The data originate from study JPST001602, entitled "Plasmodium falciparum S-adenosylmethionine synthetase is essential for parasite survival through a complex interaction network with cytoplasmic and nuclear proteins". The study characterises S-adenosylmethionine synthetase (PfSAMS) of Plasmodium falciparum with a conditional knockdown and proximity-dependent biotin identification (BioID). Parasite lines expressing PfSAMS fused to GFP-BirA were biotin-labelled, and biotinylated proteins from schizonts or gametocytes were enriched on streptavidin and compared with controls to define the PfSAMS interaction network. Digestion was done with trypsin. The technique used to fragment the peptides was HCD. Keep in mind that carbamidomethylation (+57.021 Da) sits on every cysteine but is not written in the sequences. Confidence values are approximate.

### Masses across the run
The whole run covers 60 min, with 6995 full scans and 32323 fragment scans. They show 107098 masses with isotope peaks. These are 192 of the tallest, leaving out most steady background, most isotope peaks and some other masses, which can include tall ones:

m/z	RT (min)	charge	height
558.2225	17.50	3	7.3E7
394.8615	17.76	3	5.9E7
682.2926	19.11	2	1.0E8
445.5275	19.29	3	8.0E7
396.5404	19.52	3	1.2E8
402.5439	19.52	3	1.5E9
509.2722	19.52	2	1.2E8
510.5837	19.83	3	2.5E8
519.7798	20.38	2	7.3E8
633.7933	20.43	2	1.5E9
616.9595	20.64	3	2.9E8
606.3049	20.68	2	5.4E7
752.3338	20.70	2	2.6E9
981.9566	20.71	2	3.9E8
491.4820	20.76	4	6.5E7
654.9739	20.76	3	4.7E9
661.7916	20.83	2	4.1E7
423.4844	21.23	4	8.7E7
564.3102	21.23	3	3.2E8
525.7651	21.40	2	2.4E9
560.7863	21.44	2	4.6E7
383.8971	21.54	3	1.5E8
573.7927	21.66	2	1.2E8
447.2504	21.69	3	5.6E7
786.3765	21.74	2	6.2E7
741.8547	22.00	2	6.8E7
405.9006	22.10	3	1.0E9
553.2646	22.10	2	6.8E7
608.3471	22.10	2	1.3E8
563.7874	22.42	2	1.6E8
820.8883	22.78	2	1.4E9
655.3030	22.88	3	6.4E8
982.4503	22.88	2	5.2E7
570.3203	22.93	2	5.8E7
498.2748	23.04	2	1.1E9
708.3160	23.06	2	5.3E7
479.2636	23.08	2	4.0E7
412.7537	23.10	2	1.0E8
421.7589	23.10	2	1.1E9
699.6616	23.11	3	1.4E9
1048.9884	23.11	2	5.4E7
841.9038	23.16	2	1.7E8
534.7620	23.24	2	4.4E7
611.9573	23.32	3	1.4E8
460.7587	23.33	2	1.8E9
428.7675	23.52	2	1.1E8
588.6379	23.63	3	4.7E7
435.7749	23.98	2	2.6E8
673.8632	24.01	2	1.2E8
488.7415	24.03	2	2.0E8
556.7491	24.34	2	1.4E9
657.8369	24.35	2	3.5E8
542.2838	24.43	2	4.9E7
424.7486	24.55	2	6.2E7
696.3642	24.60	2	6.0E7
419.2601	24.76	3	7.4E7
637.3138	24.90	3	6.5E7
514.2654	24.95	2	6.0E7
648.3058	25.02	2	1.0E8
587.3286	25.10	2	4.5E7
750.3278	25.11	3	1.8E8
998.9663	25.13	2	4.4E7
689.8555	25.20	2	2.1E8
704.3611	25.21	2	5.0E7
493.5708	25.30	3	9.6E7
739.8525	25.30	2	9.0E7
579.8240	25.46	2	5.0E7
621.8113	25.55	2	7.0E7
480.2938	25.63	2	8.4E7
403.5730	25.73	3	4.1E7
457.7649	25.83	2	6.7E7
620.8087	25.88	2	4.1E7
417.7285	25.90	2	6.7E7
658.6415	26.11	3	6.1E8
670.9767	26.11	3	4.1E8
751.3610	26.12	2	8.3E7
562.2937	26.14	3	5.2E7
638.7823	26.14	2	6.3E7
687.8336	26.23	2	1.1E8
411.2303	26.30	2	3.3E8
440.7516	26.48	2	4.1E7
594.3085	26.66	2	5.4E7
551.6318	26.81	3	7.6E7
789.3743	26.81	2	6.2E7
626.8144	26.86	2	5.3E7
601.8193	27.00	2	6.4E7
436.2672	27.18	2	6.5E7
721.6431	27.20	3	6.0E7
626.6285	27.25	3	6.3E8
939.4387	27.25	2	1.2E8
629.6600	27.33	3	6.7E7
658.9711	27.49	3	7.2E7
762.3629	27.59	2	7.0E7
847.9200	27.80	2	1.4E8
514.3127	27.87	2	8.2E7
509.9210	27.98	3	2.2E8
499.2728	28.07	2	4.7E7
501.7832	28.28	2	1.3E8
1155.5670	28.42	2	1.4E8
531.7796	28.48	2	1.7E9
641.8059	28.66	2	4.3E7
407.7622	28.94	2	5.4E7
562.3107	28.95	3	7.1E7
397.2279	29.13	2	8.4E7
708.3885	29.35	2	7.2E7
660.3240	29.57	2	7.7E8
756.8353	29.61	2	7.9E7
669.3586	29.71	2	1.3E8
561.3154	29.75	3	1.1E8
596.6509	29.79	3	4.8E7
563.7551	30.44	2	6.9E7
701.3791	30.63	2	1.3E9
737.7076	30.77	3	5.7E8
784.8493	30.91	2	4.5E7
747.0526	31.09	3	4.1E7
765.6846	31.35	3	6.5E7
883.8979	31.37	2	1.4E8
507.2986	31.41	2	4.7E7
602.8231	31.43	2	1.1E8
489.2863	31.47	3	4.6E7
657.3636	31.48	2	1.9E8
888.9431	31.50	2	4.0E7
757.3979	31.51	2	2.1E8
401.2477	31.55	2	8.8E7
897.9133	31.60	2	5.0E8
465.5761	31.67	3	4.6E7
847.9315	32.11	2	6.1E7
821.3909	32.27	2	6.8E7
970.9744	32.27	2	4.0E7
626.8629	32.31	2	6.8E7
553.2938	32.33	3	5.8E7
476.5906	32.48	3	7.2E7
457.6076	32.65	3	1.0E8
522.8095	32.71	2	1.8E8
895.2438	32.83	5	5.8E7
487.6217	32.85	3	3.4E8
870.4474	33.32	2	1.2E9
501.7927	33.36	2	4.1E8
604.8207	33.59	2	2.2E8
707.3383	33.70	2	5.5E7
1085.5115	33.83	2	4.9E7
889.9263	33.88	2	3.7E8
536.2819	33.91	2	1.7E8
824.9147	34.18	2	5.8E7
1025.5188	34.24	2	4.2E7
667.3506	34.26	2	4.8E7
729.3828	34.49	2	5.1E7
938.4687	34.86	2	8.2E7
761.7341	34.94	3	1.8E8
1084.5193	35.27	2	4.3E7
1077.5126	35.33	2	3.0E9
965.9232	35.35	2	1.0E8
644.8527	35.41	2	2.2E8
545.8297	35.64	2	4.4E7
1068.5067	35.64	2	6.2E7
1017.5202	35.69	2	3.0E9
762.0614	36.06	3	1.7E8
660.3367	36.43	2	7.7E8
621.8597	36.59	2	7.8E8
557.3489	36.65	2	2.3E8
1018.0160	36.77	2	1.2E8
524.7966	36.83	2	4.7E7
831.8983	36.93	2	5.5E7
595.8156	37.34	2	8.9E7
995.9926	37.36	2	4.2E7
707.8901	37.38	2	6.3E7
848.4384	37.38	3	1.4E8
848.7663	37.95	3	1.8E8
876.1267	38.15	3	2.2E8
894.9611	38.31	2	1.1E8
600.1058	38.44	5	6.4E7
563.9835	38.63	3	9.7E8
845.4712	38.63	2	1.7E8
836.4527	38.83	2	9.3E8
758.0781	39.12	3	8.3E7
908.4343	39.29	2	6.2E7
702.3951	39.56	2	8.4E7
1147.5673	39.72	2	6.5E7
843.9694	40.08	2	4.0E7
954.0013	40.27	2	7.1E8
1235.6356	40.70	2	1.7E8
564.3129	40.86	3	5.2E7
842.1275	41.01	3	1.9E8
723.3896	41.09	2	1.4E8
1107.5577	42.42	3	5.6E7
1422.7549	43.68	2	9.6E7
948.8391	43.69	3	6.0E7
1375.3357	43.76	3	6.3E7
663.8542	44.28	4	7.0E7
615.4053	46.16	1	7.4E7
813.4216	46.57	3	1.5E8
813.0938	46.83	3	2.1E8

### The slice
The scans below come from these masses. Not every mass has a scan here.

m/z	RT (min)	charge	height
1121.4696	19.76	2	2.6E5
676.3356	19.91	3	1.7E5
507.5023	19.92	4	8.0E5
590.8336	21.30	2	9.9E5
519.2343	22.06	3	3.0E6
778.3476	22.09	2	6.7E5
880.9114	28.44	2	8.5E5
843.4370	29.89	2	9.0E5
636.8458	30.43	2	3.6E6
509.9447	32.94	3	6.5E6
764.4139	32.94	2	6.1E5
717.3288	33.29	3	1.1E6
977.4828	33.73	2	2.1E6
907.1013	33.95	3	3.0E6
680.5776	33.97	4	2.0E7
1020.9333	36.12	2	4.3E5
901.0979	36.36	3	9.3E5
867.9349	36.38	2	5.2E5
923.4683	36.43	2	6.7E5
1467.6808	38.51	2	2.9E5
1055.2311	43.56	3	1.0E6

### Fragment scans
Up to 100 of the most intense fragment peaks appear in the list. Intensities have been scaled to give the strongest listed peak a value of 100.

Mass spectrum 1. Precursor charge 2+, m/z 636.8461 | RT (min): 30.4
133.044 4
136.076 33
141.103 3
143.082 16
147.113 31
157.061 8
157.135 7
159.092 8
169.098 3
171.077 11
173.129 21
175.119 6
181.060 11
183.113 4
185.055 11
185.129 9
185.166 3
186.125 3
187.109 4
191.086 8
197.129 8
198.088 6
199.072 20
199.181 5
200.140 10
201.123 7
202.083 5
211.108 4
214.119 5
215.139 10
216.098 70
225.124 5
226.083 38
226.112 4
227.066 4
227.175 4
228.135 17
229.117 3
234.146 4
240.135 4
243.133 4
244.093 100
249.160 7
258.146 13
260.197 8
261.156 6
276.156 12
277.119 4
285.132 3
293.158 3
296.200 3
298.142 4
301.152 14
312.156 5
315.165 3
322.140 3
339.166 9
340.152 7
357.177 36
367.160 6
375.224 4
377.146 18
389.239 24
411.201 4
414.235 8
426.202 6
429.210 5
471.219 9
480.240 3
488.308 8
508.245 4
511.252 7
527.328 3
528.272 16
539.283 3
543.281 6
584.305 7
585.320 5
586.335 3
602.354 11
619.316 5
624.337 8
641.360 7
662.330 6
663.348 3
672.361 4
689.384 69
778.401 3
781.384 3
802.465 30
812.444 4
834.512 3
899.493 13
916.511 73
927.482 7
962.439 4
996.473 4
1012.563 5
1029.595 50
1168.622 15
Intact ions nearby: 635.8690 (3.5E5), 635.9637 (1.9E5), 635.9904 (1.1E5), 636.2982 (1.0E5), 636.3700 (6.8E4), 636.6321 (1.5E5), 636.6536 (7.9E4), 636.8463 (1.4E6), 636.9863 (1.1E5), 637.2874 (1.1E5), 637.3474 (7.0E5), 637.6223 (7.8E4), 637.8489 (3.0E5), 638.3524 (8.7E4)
Interpretation: NELNISNVLEK
How sure: 0.99
Annotated peaks:
147.113 y1
276.156 y2
389.239 y3
488.308 y4
602.354 y5
689.384 y6
802.465 y7
916.511 y8
1029.595 y9
244.093 b2
357.177 b3
471.219 b4
584.305 b5
258.146 y2-18
585.320 y5-17
672.361 y6-17
1012.563 y9-17
226.083 b2-18
227.066 b2-17
339.166 b3-18
340.152 b3-17
216.098 a2
173.129 int IS-28
183.113 int IS-18
186.125 int NV-28
200.140 int LN-28
201.123 int IS
202.083 int SN
214.119 int NV
215.139 int EL-28
225.124 int EL-18
228.135 int LN
243.133 int EL
301.152 int SNV
315.165 int NIS
414.235 int ISNV
429.210 int NISN

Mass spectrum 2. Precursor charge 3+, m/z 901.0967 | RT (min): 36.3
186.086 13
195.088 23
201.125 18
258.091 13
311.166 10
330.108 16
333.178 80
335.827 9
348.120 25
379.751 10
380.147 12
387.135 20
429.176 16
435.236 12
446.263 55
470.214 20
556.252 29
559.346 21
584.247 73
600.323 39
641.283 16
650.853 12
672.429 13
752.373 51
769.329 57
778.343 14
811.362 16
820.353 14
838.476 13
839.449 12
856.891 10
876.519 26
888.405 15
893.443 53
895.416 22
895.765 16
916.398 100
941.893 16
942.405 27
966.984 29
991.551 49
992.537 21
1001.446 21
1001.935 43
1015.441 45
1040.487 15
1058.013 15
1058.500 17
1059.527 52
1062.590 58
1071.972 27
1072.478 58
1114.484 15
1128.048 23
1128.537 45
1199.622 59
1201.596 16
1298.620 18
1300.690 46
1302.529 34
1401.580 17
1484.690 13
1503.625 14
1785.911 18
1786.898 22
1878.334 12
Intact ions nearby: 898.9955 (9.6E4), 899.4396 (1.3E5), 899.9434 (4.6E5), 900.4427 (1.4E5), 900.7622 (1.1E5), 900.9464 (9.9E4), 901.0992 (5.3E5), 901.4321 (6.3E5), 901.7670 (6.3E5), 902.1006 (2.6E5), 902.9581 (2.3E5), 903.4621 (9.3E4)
Interpretation: YD[-18.0106]SVHGQFPCEVTHADGFLLIGEK
How sure: 0.55
Other contenders: YDS[-18.0106]VHGQFPCEVTHADGFLLIGEK - 0.35
Positional isomers that this scan does not fully resolve.
Annotated peaks, taking the likeliest candidate:
333.178 y3
446.263 y4
559.346 y5
672.429 y6
876.519 y8
991.551 y9
1062.590 y10
600.323 y11^2
1300.690 y12
650.853 y12^2
1785.911 y16
893.443 y16^2
966.984 y17^2
1059.527 y19^2
1128.048 y20^2
348.120 b3
584.247 b5
769.329 b7
916.398 b8
1302.529 b11
1401.580 b12
820.353 b14^2
941.893 b17^2
1015.441 b18^2
1071.972 b19^2
330.108 b3-18
429.176 b4-18
811.362 b14-18^2
556.252 a5
888.405 a8
895.416 precursor-17^3
186.086 int GQ
195.088 int HG
201.125 int VT
258.091 int PC
387.135 int PCE
470.214 int HGQF
1072.478 b19^2 isotope

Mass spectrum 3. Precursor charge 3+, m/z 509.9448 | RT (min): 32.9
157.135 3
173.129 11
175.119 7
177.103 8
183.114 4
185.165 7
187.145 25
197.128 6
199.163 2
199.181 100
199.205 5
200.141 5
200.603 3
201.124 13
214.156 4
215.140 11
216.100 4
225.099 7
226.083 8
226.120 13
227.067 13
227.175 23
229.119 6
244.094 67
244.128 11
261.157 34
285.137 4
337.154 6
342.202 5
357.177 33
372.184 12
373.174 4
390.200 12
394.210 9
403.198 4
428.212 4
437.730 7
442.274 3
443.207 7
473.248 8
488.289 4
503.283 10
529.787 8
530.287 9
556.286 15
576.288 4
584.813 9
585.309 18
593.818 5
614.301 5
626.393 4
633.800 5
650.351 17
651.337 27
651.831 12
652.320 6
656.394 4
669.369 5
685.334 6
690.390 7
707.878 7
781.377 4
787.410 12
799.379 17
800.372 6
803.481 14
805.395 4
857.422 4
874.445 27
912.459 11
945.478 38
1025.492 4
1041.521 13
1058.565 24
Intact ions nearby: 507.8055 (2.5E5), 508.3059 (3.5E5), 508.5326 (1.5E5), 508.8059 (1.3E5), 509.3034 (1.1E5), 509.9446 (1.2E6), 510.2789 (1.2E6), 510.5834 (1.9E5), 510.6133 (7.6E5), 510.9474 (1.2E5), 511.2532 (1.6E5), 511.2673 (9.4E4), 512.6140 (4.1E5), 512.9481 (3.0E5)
Interpretation: LLDQLASHFIENK
How sure: 0.99
Annotated peaks:
261.157 y2
390.200 y3
503.283 y4
650.351 y5
787.410 y6
394.210 y6^2
874.445 y7
437.730 y7^2
945.478 y8
473.248 y8^2
1058.565 y9
529.787 y9^2
593.818 y10^2
651.337 y11^2
707.878 y12^2
227.175 b2
342.202 b3
244.128 y2-17
372.184 y3-18
373.174 y3-17
857.422 y7-17
584.813 y10-18^2
585.309 y10-17^2
199.181 a2
201.124 int LD-28
216.100 int DQ-28
225.099 int SH
229.119 int LD
244.094 int DQ
285.137 int HF
357.177 int LDQ
428.212 int DQLA
443.207 int ASHF
530.287 y9^2 isotope

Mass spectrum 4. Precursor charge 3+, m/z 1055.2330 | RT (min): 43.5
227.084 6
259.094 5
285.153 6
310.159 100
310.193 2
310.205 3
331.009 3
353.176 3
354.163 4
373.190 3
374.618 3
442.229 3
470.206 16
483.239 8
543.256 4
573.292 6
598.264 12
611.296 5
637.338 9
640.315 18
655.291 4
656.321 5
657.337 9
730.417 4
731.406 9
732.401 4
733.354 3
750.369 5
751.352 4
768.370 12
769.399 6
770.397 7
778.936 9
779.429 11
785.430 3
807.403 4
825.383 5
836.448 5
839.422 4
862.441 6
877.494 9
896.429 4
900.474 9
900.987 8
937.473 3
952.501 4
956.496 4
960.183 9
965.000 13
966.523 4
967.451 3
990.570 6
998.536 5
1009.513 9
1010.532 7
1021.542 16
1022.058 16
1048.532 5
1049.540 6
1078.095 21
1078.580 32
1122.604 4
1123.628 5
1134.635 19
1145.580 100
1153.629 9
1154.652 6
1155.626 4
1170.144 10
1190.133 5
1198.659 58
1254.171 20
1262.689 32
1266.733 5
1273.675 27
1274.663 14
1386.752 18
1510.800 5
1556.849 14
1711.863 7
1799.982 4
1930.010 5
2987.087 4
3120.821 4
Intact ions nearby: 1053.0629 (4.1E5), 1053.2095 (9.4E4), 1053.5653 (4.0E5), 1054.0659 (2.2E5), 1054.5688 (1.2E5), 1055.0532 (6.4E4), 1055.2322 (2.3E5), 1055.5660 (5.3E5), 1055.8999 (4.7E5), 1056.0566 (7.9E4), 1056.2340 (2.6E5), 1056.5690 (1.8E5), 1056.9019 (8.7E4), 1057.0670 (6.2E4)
Interpretation: GIDK[+226.0776]QGALLLEQDGIIKPWMGGEISLR
How sure: 0.85
Other contenders: another sequence or form - 0.15
Annotated peaks:
731.406 y7
862.441 y8
1048.532 y9
1145.580 y10
573.292 y10^2
1273.675 y11
637.338 y11^2
1386.752 y12
1556.849 y14
778.936 y14^2
836.448 y15^2
1799.982 y16
900.474 y16^2
965.000 y17^2
1021.542 y18^2
1078.095 y19^2
1134.635 y20^2
1170.144 y21^2
1198.659 y22^2
1262.689 y23^2
960.183 y24^3
640.315 b4
768.370 b5
825.383 b6
896.429 b7
1009.513 b8
1122.604 b9
956.496 y17-17^2
1190.133 y22-17^2
1254.171 y23-17^2
750.369 b5-18
751.352 b5-17
1049.540 precursor-17^3
470.206 int DK[+226.0776]
483.239 int K[+226.0776]Q
598.264 int DK[+226.0776]Q
611.296 int K[+226.0776]QGA
655.291 int DK[+226.0776]QG

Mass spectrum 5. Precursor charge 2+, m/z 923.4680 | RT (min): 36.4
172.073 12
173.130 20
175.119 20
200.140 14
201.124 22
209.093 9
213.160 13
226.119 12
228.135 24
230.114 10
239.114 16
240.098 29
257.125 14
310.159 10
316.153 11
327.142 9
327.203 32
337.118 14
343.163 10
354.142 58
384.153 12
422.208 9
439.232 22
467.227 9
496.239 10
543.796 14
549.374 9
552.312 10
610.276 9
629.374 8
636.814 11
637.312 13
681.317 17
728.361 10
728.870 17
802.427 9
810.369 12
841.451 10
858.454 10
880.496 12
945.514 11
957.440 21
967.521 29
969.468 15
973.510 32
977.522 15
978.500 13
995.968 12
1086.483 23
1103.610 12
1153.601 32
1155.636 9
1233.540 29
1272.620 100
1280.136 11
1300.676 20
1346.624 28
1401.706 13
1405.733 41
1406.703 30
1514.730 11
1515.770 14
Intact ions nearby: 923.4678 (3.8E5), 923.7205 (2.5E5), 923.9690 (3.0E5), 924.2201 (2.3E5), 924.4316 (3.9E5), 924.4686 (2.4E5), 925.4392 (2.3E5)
Interpretation: SLENTFWSSQIIYTR selected as M+1
How sure: 0.99
Annotated peaks:
175.119 y1
439.232 y3
552.312 y4
880.496 y7
967.521 y8
1153.601 y9
1300.676 y10
1401.706 y11
1515.770 y12
201.124 b2
1406.703 b12
422.208 y3-17
173.130 a2

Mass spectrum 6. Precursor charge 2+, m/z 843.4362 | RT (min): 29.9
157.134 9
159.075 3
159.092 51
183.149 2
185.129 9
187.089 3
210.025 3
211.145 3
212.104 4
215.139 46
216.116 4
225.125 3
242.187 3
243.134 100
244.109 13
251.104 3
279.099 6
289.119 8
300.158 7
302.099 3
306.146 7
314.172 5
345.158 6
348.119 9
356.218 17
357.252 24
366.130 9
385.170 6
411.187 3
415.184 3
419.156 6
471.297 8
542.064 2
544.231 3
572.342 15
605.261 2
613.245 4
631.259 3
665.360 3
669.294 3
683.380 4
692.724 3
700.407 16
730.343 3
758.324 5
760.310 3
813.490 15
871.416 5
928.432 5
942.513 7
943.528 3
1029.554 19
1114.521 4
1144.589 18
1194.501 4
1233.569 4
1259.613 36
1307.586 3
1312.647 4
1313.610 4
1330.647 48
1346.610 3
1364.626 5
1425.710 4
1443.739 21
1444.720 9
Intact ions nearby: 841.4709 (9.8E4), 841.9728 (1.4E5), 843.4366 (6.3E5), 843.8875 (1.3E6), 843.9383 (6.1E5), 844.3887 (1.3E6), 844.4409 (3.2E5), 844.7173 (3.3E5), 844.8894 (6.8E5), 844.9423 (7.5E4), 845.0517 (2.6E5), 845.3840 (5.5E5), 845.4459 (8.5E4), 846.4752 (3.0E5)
Interpretation: LEIADDSELQTNPLK
How sure: 0.99
Annotated peaks:
357.252 y3
471.297 y4
572.342 y5
700.407 y6
813.490 y7
942.513 y8
1029.554 y9
1144.589 y10
1259.613 y11
1330.647 y12
1443.739 y13
243.134 b2
356.218 b3
1114.521 b10
242.187 y2-18
683.380 y6-17
1312.647 y12-18
1313.610 y12-17
1425.710 y13-18
225.125 b2-18
215.139 a2
157.134 int IA-28
183.149 int PL-28
185.129 int IA
211.145 int PL
212.104 int NP
300.158 int IAD
302.099 int ADD
314.172 int EIA
415.184 int IADD

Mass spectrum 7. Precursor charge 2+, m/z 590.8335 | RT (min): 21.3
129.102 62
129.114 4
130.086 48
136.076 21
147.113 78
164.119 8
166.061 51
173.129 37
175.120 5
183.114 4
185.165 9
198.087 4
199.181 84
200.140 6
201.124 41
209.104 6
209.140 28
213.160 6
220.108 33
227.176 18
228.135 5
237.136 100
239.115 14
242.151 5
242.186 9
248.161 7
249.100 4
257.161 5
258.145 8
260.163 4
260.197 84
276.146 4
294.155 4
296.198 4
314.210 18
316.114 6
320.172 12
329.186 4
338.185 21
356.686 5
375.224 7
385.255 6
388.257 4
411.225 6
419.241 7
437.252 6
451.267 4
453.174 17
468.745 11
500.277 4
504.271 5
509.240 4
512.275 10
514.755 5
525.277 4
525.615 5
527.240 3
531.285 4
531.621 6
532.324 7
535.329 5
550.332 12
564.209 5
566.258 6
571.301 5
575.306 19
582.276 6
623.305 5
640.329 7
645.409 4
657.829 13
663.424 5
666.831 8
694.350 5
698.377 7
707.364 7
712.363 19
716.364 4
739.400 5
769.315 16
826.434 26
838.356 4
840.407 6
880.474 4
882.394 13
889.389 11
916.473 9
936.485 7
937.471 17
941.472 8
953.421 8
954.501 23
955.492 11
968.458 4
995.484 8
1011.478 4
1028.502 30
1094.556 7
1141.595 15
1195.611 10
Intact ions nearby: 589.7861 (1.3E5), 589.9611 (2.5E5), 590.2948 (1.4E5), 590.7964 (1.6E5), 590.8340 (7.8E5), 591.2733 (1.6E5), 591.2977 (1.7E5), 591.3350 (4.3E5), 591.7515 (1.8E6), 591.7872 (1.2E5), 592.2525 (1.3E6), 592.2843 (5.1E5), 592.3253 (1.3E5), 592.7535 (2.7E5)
Interpretation: LIQSVQTYTK
How sure: 0.99
Annotated peaks:
147.113 y1
248.161 y2
411.225 y3
512.275 y4
640.329 y5
739.400 y6
826.434 y7
954.501 y8
227.176 b2
129.102 y1-18
130.086 y1-17
623.305 y5-17
936.485 y8-18
937.471 y8-17
468.745 y8-18^2
916.473 b8-17
199.181 a2
329.186 int IQS
136.076 immonium Y

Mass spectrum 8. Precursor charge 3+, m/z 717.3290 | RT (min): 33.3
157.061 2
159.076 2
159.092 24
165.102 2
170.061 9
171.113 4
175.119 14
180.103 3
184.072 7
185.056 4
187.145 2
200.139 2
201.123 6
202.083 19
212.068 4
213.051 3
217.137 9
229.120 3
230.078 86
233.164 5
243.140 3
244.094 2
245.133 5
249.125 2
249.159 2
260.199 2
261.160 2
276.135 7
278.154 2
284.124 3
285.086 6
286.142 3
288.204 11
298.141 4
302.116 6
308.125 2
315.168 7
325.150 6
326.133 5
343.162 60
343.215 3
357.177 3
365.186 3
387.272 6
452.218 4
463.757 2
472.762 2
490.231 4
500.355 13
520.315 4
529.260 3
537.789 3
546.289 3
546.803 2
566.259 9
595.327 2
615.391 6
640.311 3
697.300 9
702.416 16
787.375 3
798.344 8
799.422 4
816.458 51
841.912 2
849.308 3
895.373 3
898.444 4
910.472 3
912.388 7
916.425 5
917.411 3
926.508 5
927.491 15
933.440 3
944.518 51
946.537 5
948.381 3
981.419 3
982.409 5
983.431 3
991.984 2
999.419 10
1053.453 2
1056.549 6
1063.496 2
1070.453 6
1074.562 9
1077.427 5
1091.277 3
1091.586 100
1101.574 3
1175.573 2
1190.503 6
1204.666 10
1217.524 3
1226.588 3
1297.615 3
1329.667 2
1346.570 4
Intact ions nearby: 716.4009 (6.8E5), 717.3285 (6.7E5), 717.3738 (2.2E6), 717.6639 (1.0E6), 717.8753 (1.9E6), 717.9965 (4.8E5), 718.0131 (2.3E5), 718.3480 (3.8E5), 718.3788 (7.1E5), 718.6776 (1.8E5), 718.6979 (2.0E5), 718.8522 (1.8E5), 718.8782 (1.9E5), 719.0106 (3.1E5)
Interpretation: WDLNKFEFASNTMNSSMK
How sure: 0.99
Annotated peaks:
278.154 y2
365.186 y3
452.218 y4
566.259 y5
697.300 y6
798.344 y7
912.388 y8
999.419 y9
1070.453 y10
1217.524 y11
1346.570 y12
302.116 b2
933.440 b7
895.373 y8-17
981.419 y9-18
982.409 y9-17
640.311 b5-17
787.375 b6-17
916.425 b7-17
1063.496 b8-17
159.092 immonium W
Probable co-eluting peptide: NDIFQNSDLVLR (2+), giving y1 175.119, b2 230.078, y2 288.204, b3 343.162, y3 387.272, b4 490.231, y4 500.355, y6 702.416, y7 816.458, y8 944.518, y9 1091.586, y10 1204.666

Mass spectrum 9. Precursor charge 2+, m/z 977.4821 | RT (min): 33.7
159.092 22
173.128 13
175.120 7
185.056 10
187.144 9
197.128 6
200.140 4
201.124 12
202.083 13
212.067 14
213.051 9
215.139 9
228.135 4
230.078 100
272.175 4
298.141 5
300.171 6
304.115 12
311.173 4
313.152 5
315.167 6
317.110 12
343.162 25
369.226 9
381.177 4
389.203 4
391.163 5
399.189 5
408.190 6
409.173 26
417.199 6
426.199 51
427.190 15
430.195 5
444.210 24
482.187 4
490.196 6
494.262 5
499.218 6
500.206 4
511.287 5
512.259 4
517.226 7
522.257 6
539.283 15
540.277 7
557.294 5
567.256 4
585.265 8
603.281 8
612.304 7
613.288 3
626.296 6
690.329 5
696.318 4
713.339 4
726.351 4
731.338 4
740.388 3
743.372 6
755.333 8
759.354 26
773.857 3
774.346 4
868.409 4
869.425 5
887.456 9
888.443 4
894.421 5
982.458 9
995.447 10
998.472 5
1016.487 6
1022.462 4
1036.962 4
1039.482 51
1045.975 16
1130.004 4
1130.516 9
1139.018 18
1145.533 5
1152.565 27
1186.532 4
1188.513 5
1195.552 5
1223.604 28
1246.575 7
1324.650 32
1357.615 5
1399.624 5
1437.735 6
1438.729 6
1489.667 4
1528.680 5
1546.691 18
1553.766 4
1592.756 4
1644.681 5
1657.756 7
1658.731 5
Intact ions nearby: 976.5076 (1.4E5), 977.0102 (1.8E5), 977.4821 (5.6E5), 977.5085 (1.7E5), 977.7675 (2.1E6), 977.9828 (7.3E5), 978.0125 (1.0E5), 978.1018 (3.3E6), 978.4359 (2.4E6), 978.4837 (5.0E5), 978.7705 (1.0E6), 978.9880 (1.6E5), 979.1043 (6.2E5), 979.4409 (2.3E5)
Interpretation: SISNDLTALGNLENSSYR
How sure: 0.98
Annotated peaks:
175.120 y1
626.296 y5
755.333 y6
868.409 y7
982.458 y8
1039.482 y9
1152.565 y10
1223.604 y11
612.304 y11^2
1324.650 y12
1437.735 y13
201.124 b2
517.226 b5
408.190 y3-17
1022.462 y9-17
499.218 b5-18
613.288 b6-17
173.128 a2
315.167 int ISN
317.110 int SND
343.162 int NDL
430.195 int ISND
444.210 int NDLT
1438.729 y13 isotope

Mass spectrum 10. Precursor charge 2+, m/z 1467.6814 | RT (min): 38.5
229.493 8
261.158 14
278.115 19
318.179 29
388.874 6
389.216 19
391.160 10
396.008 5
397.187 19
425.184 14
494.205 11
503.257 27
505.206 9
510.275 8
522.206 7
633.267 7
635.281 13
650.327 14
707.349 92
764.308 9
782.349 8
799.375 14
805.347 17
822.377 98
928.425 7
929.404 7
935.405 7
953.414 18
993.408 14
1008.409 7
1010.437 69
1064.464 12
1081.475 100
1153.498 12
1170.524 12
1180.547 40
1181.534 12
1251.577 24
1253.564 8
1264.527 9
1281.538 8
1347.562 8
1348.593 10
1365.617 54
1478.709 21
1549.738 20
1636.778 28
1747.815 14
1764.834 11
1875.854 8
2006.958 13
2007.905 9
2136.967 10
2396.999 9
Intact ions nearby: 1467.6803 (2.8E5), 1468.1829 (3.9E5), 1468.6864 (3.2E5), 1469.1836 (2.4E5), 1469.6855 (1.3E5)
Interpretation: GYGFINFENQQSAINAVAGMN[+0.9840]GFNAGNK
How sure: 0.99
Annotated peaks:
261.158 y2
318.179 y3
389.216 y4
503.257 y5
650.327 y6
707.349 y7
822.377 y8
953.414 y9
1010.437 y10
1081.475 y11
1180.547 y12
1251.577 y13
1365.617 y14
1478.709 y15
1549.738 y16
1636.778 y17
1764.834 y18
2006.958 y20
278.115 b3
425.184 b4
799.375 b7
928.425 b8
1170.524 b10
805.347 y8-17
993.408 y10-17
1064.464 y11-17
1348.593 y14-17
1747.815 y18-17
1875.854 y19-17
635.281 b6-17
782.349 b7-17
1153.498 b10-17
1281.538 b11-17
397.187 a4
391.160 int NFE
505.206 int NFEN

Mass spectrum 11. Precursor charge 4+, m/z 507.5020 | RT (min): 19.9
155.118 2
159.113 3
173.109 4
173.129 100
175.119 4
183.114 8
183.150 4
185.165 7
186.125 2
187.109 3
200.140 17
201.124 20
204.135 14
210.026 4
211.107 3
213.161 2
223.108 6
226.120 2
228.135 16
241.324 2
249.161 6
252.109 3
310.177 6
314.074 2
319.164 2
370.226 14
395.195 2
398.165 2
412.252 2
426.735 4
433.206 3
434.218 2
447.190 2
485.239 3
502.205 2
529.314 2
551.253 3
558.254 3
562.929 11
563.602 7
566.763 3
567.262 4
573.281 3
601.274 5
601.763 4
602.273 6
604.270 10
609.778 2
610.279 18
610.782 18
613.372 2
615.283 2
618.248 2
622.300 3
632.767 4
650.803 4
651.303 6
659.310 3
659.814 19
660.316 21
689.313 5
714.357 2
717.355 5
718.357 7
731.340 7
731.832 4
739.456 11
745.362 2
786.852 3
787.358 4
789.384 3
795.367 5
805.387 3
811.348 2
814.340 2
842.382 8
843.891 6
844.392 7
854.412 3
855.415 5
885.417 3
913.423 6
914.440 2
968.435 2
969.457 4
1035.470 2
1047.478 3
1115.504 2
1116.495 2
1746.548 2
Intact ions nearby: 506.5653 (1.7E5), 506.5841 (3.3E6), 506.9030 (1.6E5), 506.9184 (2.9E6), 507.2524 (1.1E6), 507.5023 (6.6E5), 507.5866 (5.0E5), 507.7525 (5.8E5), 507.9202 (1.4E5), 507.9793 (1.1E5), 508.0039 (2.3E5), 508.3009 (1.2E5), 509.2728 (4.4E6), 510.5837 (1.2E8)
Interpretation: INIPQGDNKEEHDNIYK
How sure: 0.90
Annotated peaks:
310.177 y2
789.384 y6
395.195 y6^2
1047.478 y8
731.340 y12^2
795.367 y13^2
843.891 y14^2
562.929 y14^3
228.135 b2
573.281 b15^3
786.852 y13-17^2
211.107 b2-17
200.140 a2
787.358 y13-17^2 isotope
844.392 y14^2 isotope
Probable co-eluting peptide: SIVSYNHLGNNDGK (3+), giving b2 201.124, y2 204.135, y3 319.164, y4 433.206, y6 604.270, y7 717.355, y8 854.412

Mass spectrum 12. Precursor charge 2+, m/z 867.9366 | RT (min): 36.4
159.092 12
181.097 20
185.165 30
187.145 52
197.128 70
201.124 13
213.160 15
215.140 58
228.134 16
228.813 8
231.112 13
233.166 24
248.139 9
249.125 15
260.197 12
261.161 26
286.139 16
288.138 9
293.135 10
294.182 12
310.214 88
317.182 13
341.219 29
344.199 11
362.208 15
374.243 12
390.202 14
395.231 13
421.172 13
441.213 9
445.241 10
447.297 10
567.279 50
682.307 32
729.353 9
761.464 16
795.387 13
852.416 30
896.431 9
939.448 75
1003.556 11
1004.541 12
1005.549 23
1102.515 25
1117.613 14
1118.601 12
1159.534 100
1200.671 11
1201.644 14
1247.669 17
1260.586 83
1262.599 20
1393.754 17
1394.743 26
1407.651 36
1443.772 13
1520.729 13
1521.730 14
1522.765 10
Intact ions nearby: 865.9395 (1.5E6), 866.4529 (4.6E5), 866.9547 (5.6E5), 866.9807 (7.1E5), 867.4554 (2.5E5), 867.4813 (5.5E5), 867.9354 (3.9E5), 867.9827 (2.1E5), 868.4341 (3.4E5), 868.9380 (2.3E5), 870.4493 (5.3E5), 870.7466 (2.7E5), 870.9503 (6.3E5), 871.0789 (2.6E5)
Interpretation: ITLFTGYSGIDGDTFK
How sure: 0.99
Annotated peaks:
294.182 y2
395.231 y3
567.279 y5
682.307 y6
795.387 y7
852.416 y8
939.448 y9
1102.515 y10
1159.534 y11
1260.586 y12
1407.651 y13
1520.729 y14
215.140 b2
197.128 b2-18
310.214 b3-18
187.145 a2
231.112 int FT-18
233.166 int LF-28
249.125 int FT
261.161 int LF
286.139 int GID
344.199 int TLF-18
362.208 int TLF
421.172 int GDTF
1521.730 y14 isotope

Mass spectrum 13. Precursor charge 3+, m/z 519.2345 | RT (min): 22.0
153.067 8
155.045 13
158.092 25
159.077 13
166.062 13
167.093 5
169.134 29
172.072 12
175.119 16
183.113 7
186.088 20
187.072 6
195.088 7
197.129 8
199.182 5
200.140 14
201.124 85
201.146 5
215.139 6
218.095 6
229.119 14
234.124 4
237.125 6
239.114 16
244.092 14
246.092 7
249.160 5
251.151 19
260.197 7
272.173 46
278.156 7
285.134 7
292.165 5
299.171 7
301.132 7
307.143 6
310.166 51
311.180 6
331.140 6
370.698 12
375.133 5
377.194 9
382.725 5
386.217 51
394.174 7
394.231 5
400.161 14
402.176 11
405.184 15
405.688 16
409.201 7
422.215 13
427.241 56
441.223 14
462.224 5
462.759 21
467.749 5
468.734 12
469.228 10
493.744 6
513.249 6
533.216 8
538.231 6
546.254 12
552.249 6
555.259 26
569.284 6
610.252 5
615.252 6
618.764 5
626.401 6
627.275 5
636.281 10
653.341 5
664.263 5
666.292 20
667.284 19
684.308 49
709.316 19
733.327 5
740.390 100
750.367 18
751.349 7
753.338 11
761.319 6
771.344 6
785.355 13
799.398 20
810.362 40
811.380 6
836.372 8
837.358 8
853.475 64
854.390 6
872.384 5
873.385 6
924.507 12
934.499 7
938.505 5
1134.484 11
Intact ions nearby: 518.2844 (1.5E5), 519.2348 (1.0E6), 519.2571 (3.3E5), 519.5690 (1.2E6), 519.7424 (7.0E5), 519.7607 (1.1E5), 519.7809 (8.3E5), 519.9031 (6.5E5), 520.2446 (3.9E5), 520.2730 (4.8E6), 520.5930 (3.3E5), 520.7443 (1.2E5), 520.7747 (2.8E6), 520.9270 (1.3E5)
Interpretation: GNIHFDSTENMYK
How sure: 0.99
Annotated peaks:
441.223 y3
555.259 y4
785.355 y6
1134.484 y9
636.281 y10^2
172.072 b2
422.215 b4
569.284 b5
684.308 b6
771.344 b7
872.384 b8
292.165 y2-18
538.231 y4-17
627.275 y10-18^2
155.045 b2-17
405.184 b4-17
552.249 b5-17
666.292 b6-18
667.284 b6-17
753.338 b7-18
854.390 b8-18
615.252 b11-17^2

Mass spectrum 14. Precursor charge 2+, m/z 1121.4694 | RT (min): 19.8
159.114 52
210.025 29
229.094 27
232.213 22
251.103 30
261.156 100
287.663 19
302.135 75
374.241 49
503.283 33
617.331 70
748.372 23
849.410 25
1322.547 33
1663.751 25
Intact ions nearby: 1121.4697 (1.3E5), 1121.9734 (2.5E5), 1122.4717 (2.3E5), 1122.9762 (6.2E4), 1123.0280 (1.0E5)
Interpretation: SVDYNNNNNENDTMNEINK
How sure: 0.90
Annotated peaks:
261.156 y2
374.241 y3
503.283 y4
617.331 y5
748.372 y6
849.410 y7
302.135 b3
159.114 a2
229.094 int NN

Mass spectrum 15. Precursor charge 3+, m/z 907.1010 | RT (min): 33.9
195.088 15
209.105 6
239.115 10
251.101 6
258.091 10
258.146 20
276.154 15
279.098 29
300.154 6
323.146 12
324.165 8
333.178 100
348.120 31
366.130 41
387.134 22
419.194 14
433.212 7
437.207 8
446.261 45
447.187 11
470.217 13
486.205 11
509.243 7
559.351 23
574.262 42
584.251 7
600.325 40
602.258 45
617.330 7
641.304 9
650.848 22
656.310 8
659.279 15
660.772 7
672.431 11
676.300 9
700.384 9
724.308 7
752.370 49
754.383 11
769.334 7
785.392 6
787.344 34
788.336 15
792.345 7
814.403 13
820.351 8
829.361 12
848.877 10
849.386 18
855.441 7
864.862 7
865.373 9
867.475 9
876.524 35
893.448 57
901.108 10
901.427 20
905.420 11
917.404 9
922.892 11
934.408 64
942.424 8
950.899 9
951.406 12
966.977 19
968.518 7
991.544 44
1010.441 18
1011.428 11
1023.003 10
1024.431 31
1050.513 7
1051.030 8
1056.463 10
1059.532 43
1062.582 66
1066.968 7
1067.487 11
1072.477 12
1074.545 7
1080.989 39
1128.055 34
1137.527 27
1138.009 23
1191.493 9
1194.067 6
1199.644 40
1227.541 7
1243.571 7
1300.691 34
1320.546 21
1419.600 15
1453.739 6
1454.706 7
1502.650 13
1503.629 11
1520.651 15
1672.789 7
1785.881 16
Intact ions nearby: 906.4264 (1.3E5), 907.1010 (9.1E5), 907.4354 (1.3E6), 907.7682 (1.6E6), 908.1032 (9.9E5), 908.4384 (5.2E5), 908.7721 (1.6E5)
Interpretation: YDSVHGQFPCEVTHADGFLLIGEK
How sure: 0.99
Annotated peaks:
276.154 y2
333.178 y3
446.261 y4
559.351 y5
672.431 y6
876.524 y8
991.544 y9
1062.582 y10
1199.644 y11
600.325 y11^2
1300.691 y12
650.848 y12^2
700.384 y13^2
1785.881 y16
893.448 y16^2
966.977 y17^2
1059.532 y19^2
1128.055 y20^2
785.392 y21^3
814.403 y22^3
279.098 b2
366.130 b3
602.258 b5
659.279 b6
787.344 b7
934.408 b8
1191.493 b10
1320.546 b11
660.772 b11^2
1419.600 b12
1520.651 b13
829.361 b14^2
950.899 b17^2
1024.431 b18^2
1080.989 b19^2
1137.527 b20^2
1194.067 b21^2
258.146 y2-18
1050.513 y19-18^2
348.120 b3-18
447.187 b4-18
584.251 b5-18
769.334 b7-18
1502.650 b13-18
1503.629 b13-17
820.351 b14-18^2
1072.477 b19-17^2
251.101 a2
574.262 a5
901.108 precursor-18^3
901.427 precursor-17^3
195.088 int HG
209.105 int HA
239.115 int TH
258.091 int PC
300.154 int IGE
323.146 int HGQ
324.165 int SVH
387.134 int PCE
433.212 int DGFL
470.217 int HGQF
486.205 int PCEV
724.308 int PCEVTH
951.406 b17^2 isotope

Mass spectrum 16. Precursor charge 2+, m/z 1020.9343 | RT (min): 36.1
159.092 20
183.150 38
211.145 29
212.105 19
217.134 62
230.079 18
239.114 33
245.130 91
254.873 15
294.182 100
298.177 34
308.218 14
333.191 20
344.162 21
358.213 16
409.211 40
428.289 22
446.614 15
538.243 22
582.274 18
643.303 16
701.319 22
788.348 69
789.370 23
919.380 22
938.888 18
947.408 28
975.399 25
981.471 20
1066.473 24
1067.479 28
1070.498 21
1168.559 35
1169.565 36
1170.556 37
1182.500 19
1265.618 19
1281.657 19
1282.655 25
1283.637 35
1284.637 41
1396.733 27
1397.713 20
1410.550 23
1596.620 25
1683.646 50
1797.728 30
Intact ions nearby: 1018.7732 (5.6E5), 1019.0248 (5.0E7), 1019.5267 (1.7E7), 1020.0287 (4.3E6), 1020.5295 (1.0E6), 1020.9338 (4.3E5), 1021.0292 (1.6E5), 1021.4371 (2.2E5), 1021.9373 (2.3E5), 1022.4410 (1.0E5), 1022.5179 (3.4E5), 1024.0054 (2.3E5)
Interpretation: FPLSGENDDFMSYEDFK
How sure: 0.99
Annotated peaks:
294.182 y2
409.211 y3
538.243 y4
701.319 y5
788.348 y6
919.380 y7
1066.473 y8
1410.550 y11
1596.620 y13
1683.646 y14
947.408 y16^2
245.130 b2
358.213 b3
975.399 b9
938.888 y16-17^2
217.134 a2
183.150 int PL-28
211.145 int PL
230.079 int ND
298.177 int PLS
1067.479 y8 isotope

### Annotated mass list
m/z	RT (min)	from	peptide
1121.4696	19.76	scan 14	SVDYNNNNNENDTMNEINK
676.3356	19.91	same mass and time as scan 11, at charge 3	INIPQGDNKEEHDNIYK
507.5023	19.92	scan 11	INIPQGDNKEEHDNIYK
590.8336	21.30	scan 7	LIQSVQTYTK
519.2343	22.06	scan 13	GNIHFDSTENMYK
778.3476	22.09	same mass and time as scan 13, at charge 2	GNIHFDSTENMYK
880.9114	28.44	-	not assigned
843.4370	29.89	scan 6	LEIADDSELQTNPLK
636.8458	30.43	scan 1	NELNISNVLEK
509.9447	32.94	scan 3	LLDQLASHFIENK
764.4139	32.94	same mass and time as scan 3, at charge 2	LLDQLASHFIENK
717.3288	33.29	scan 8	WDLNKFEFASNTMNSSMK
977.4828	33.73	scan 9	SISNDLTALGNLENSSYR
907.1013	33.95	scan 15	YDSVHGQFPCEVTHADGFLLIGEK
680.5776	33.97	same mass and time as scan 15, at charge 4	YDSVHGQFPCEVTHADGFLLIGEK
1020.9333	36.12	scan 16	FPLSGENDDFMSYEDFK
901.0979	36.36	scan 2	YD[-18.0106]SVHGQFPCEVTHADGFLLIGEK (site uncertain)
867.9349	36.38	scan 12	ITLFTGYSGIDGDTFK
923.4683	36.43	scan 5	SLENTFWSSQIIYTR selected as M+1
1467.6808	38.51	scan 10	GYGFINFENQQSAINAVAGMN[+0.9840]GFNAGNK
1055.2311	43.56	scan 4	GIDK[+226.0776]QGALLLEQDGIIKPWMGGEISLR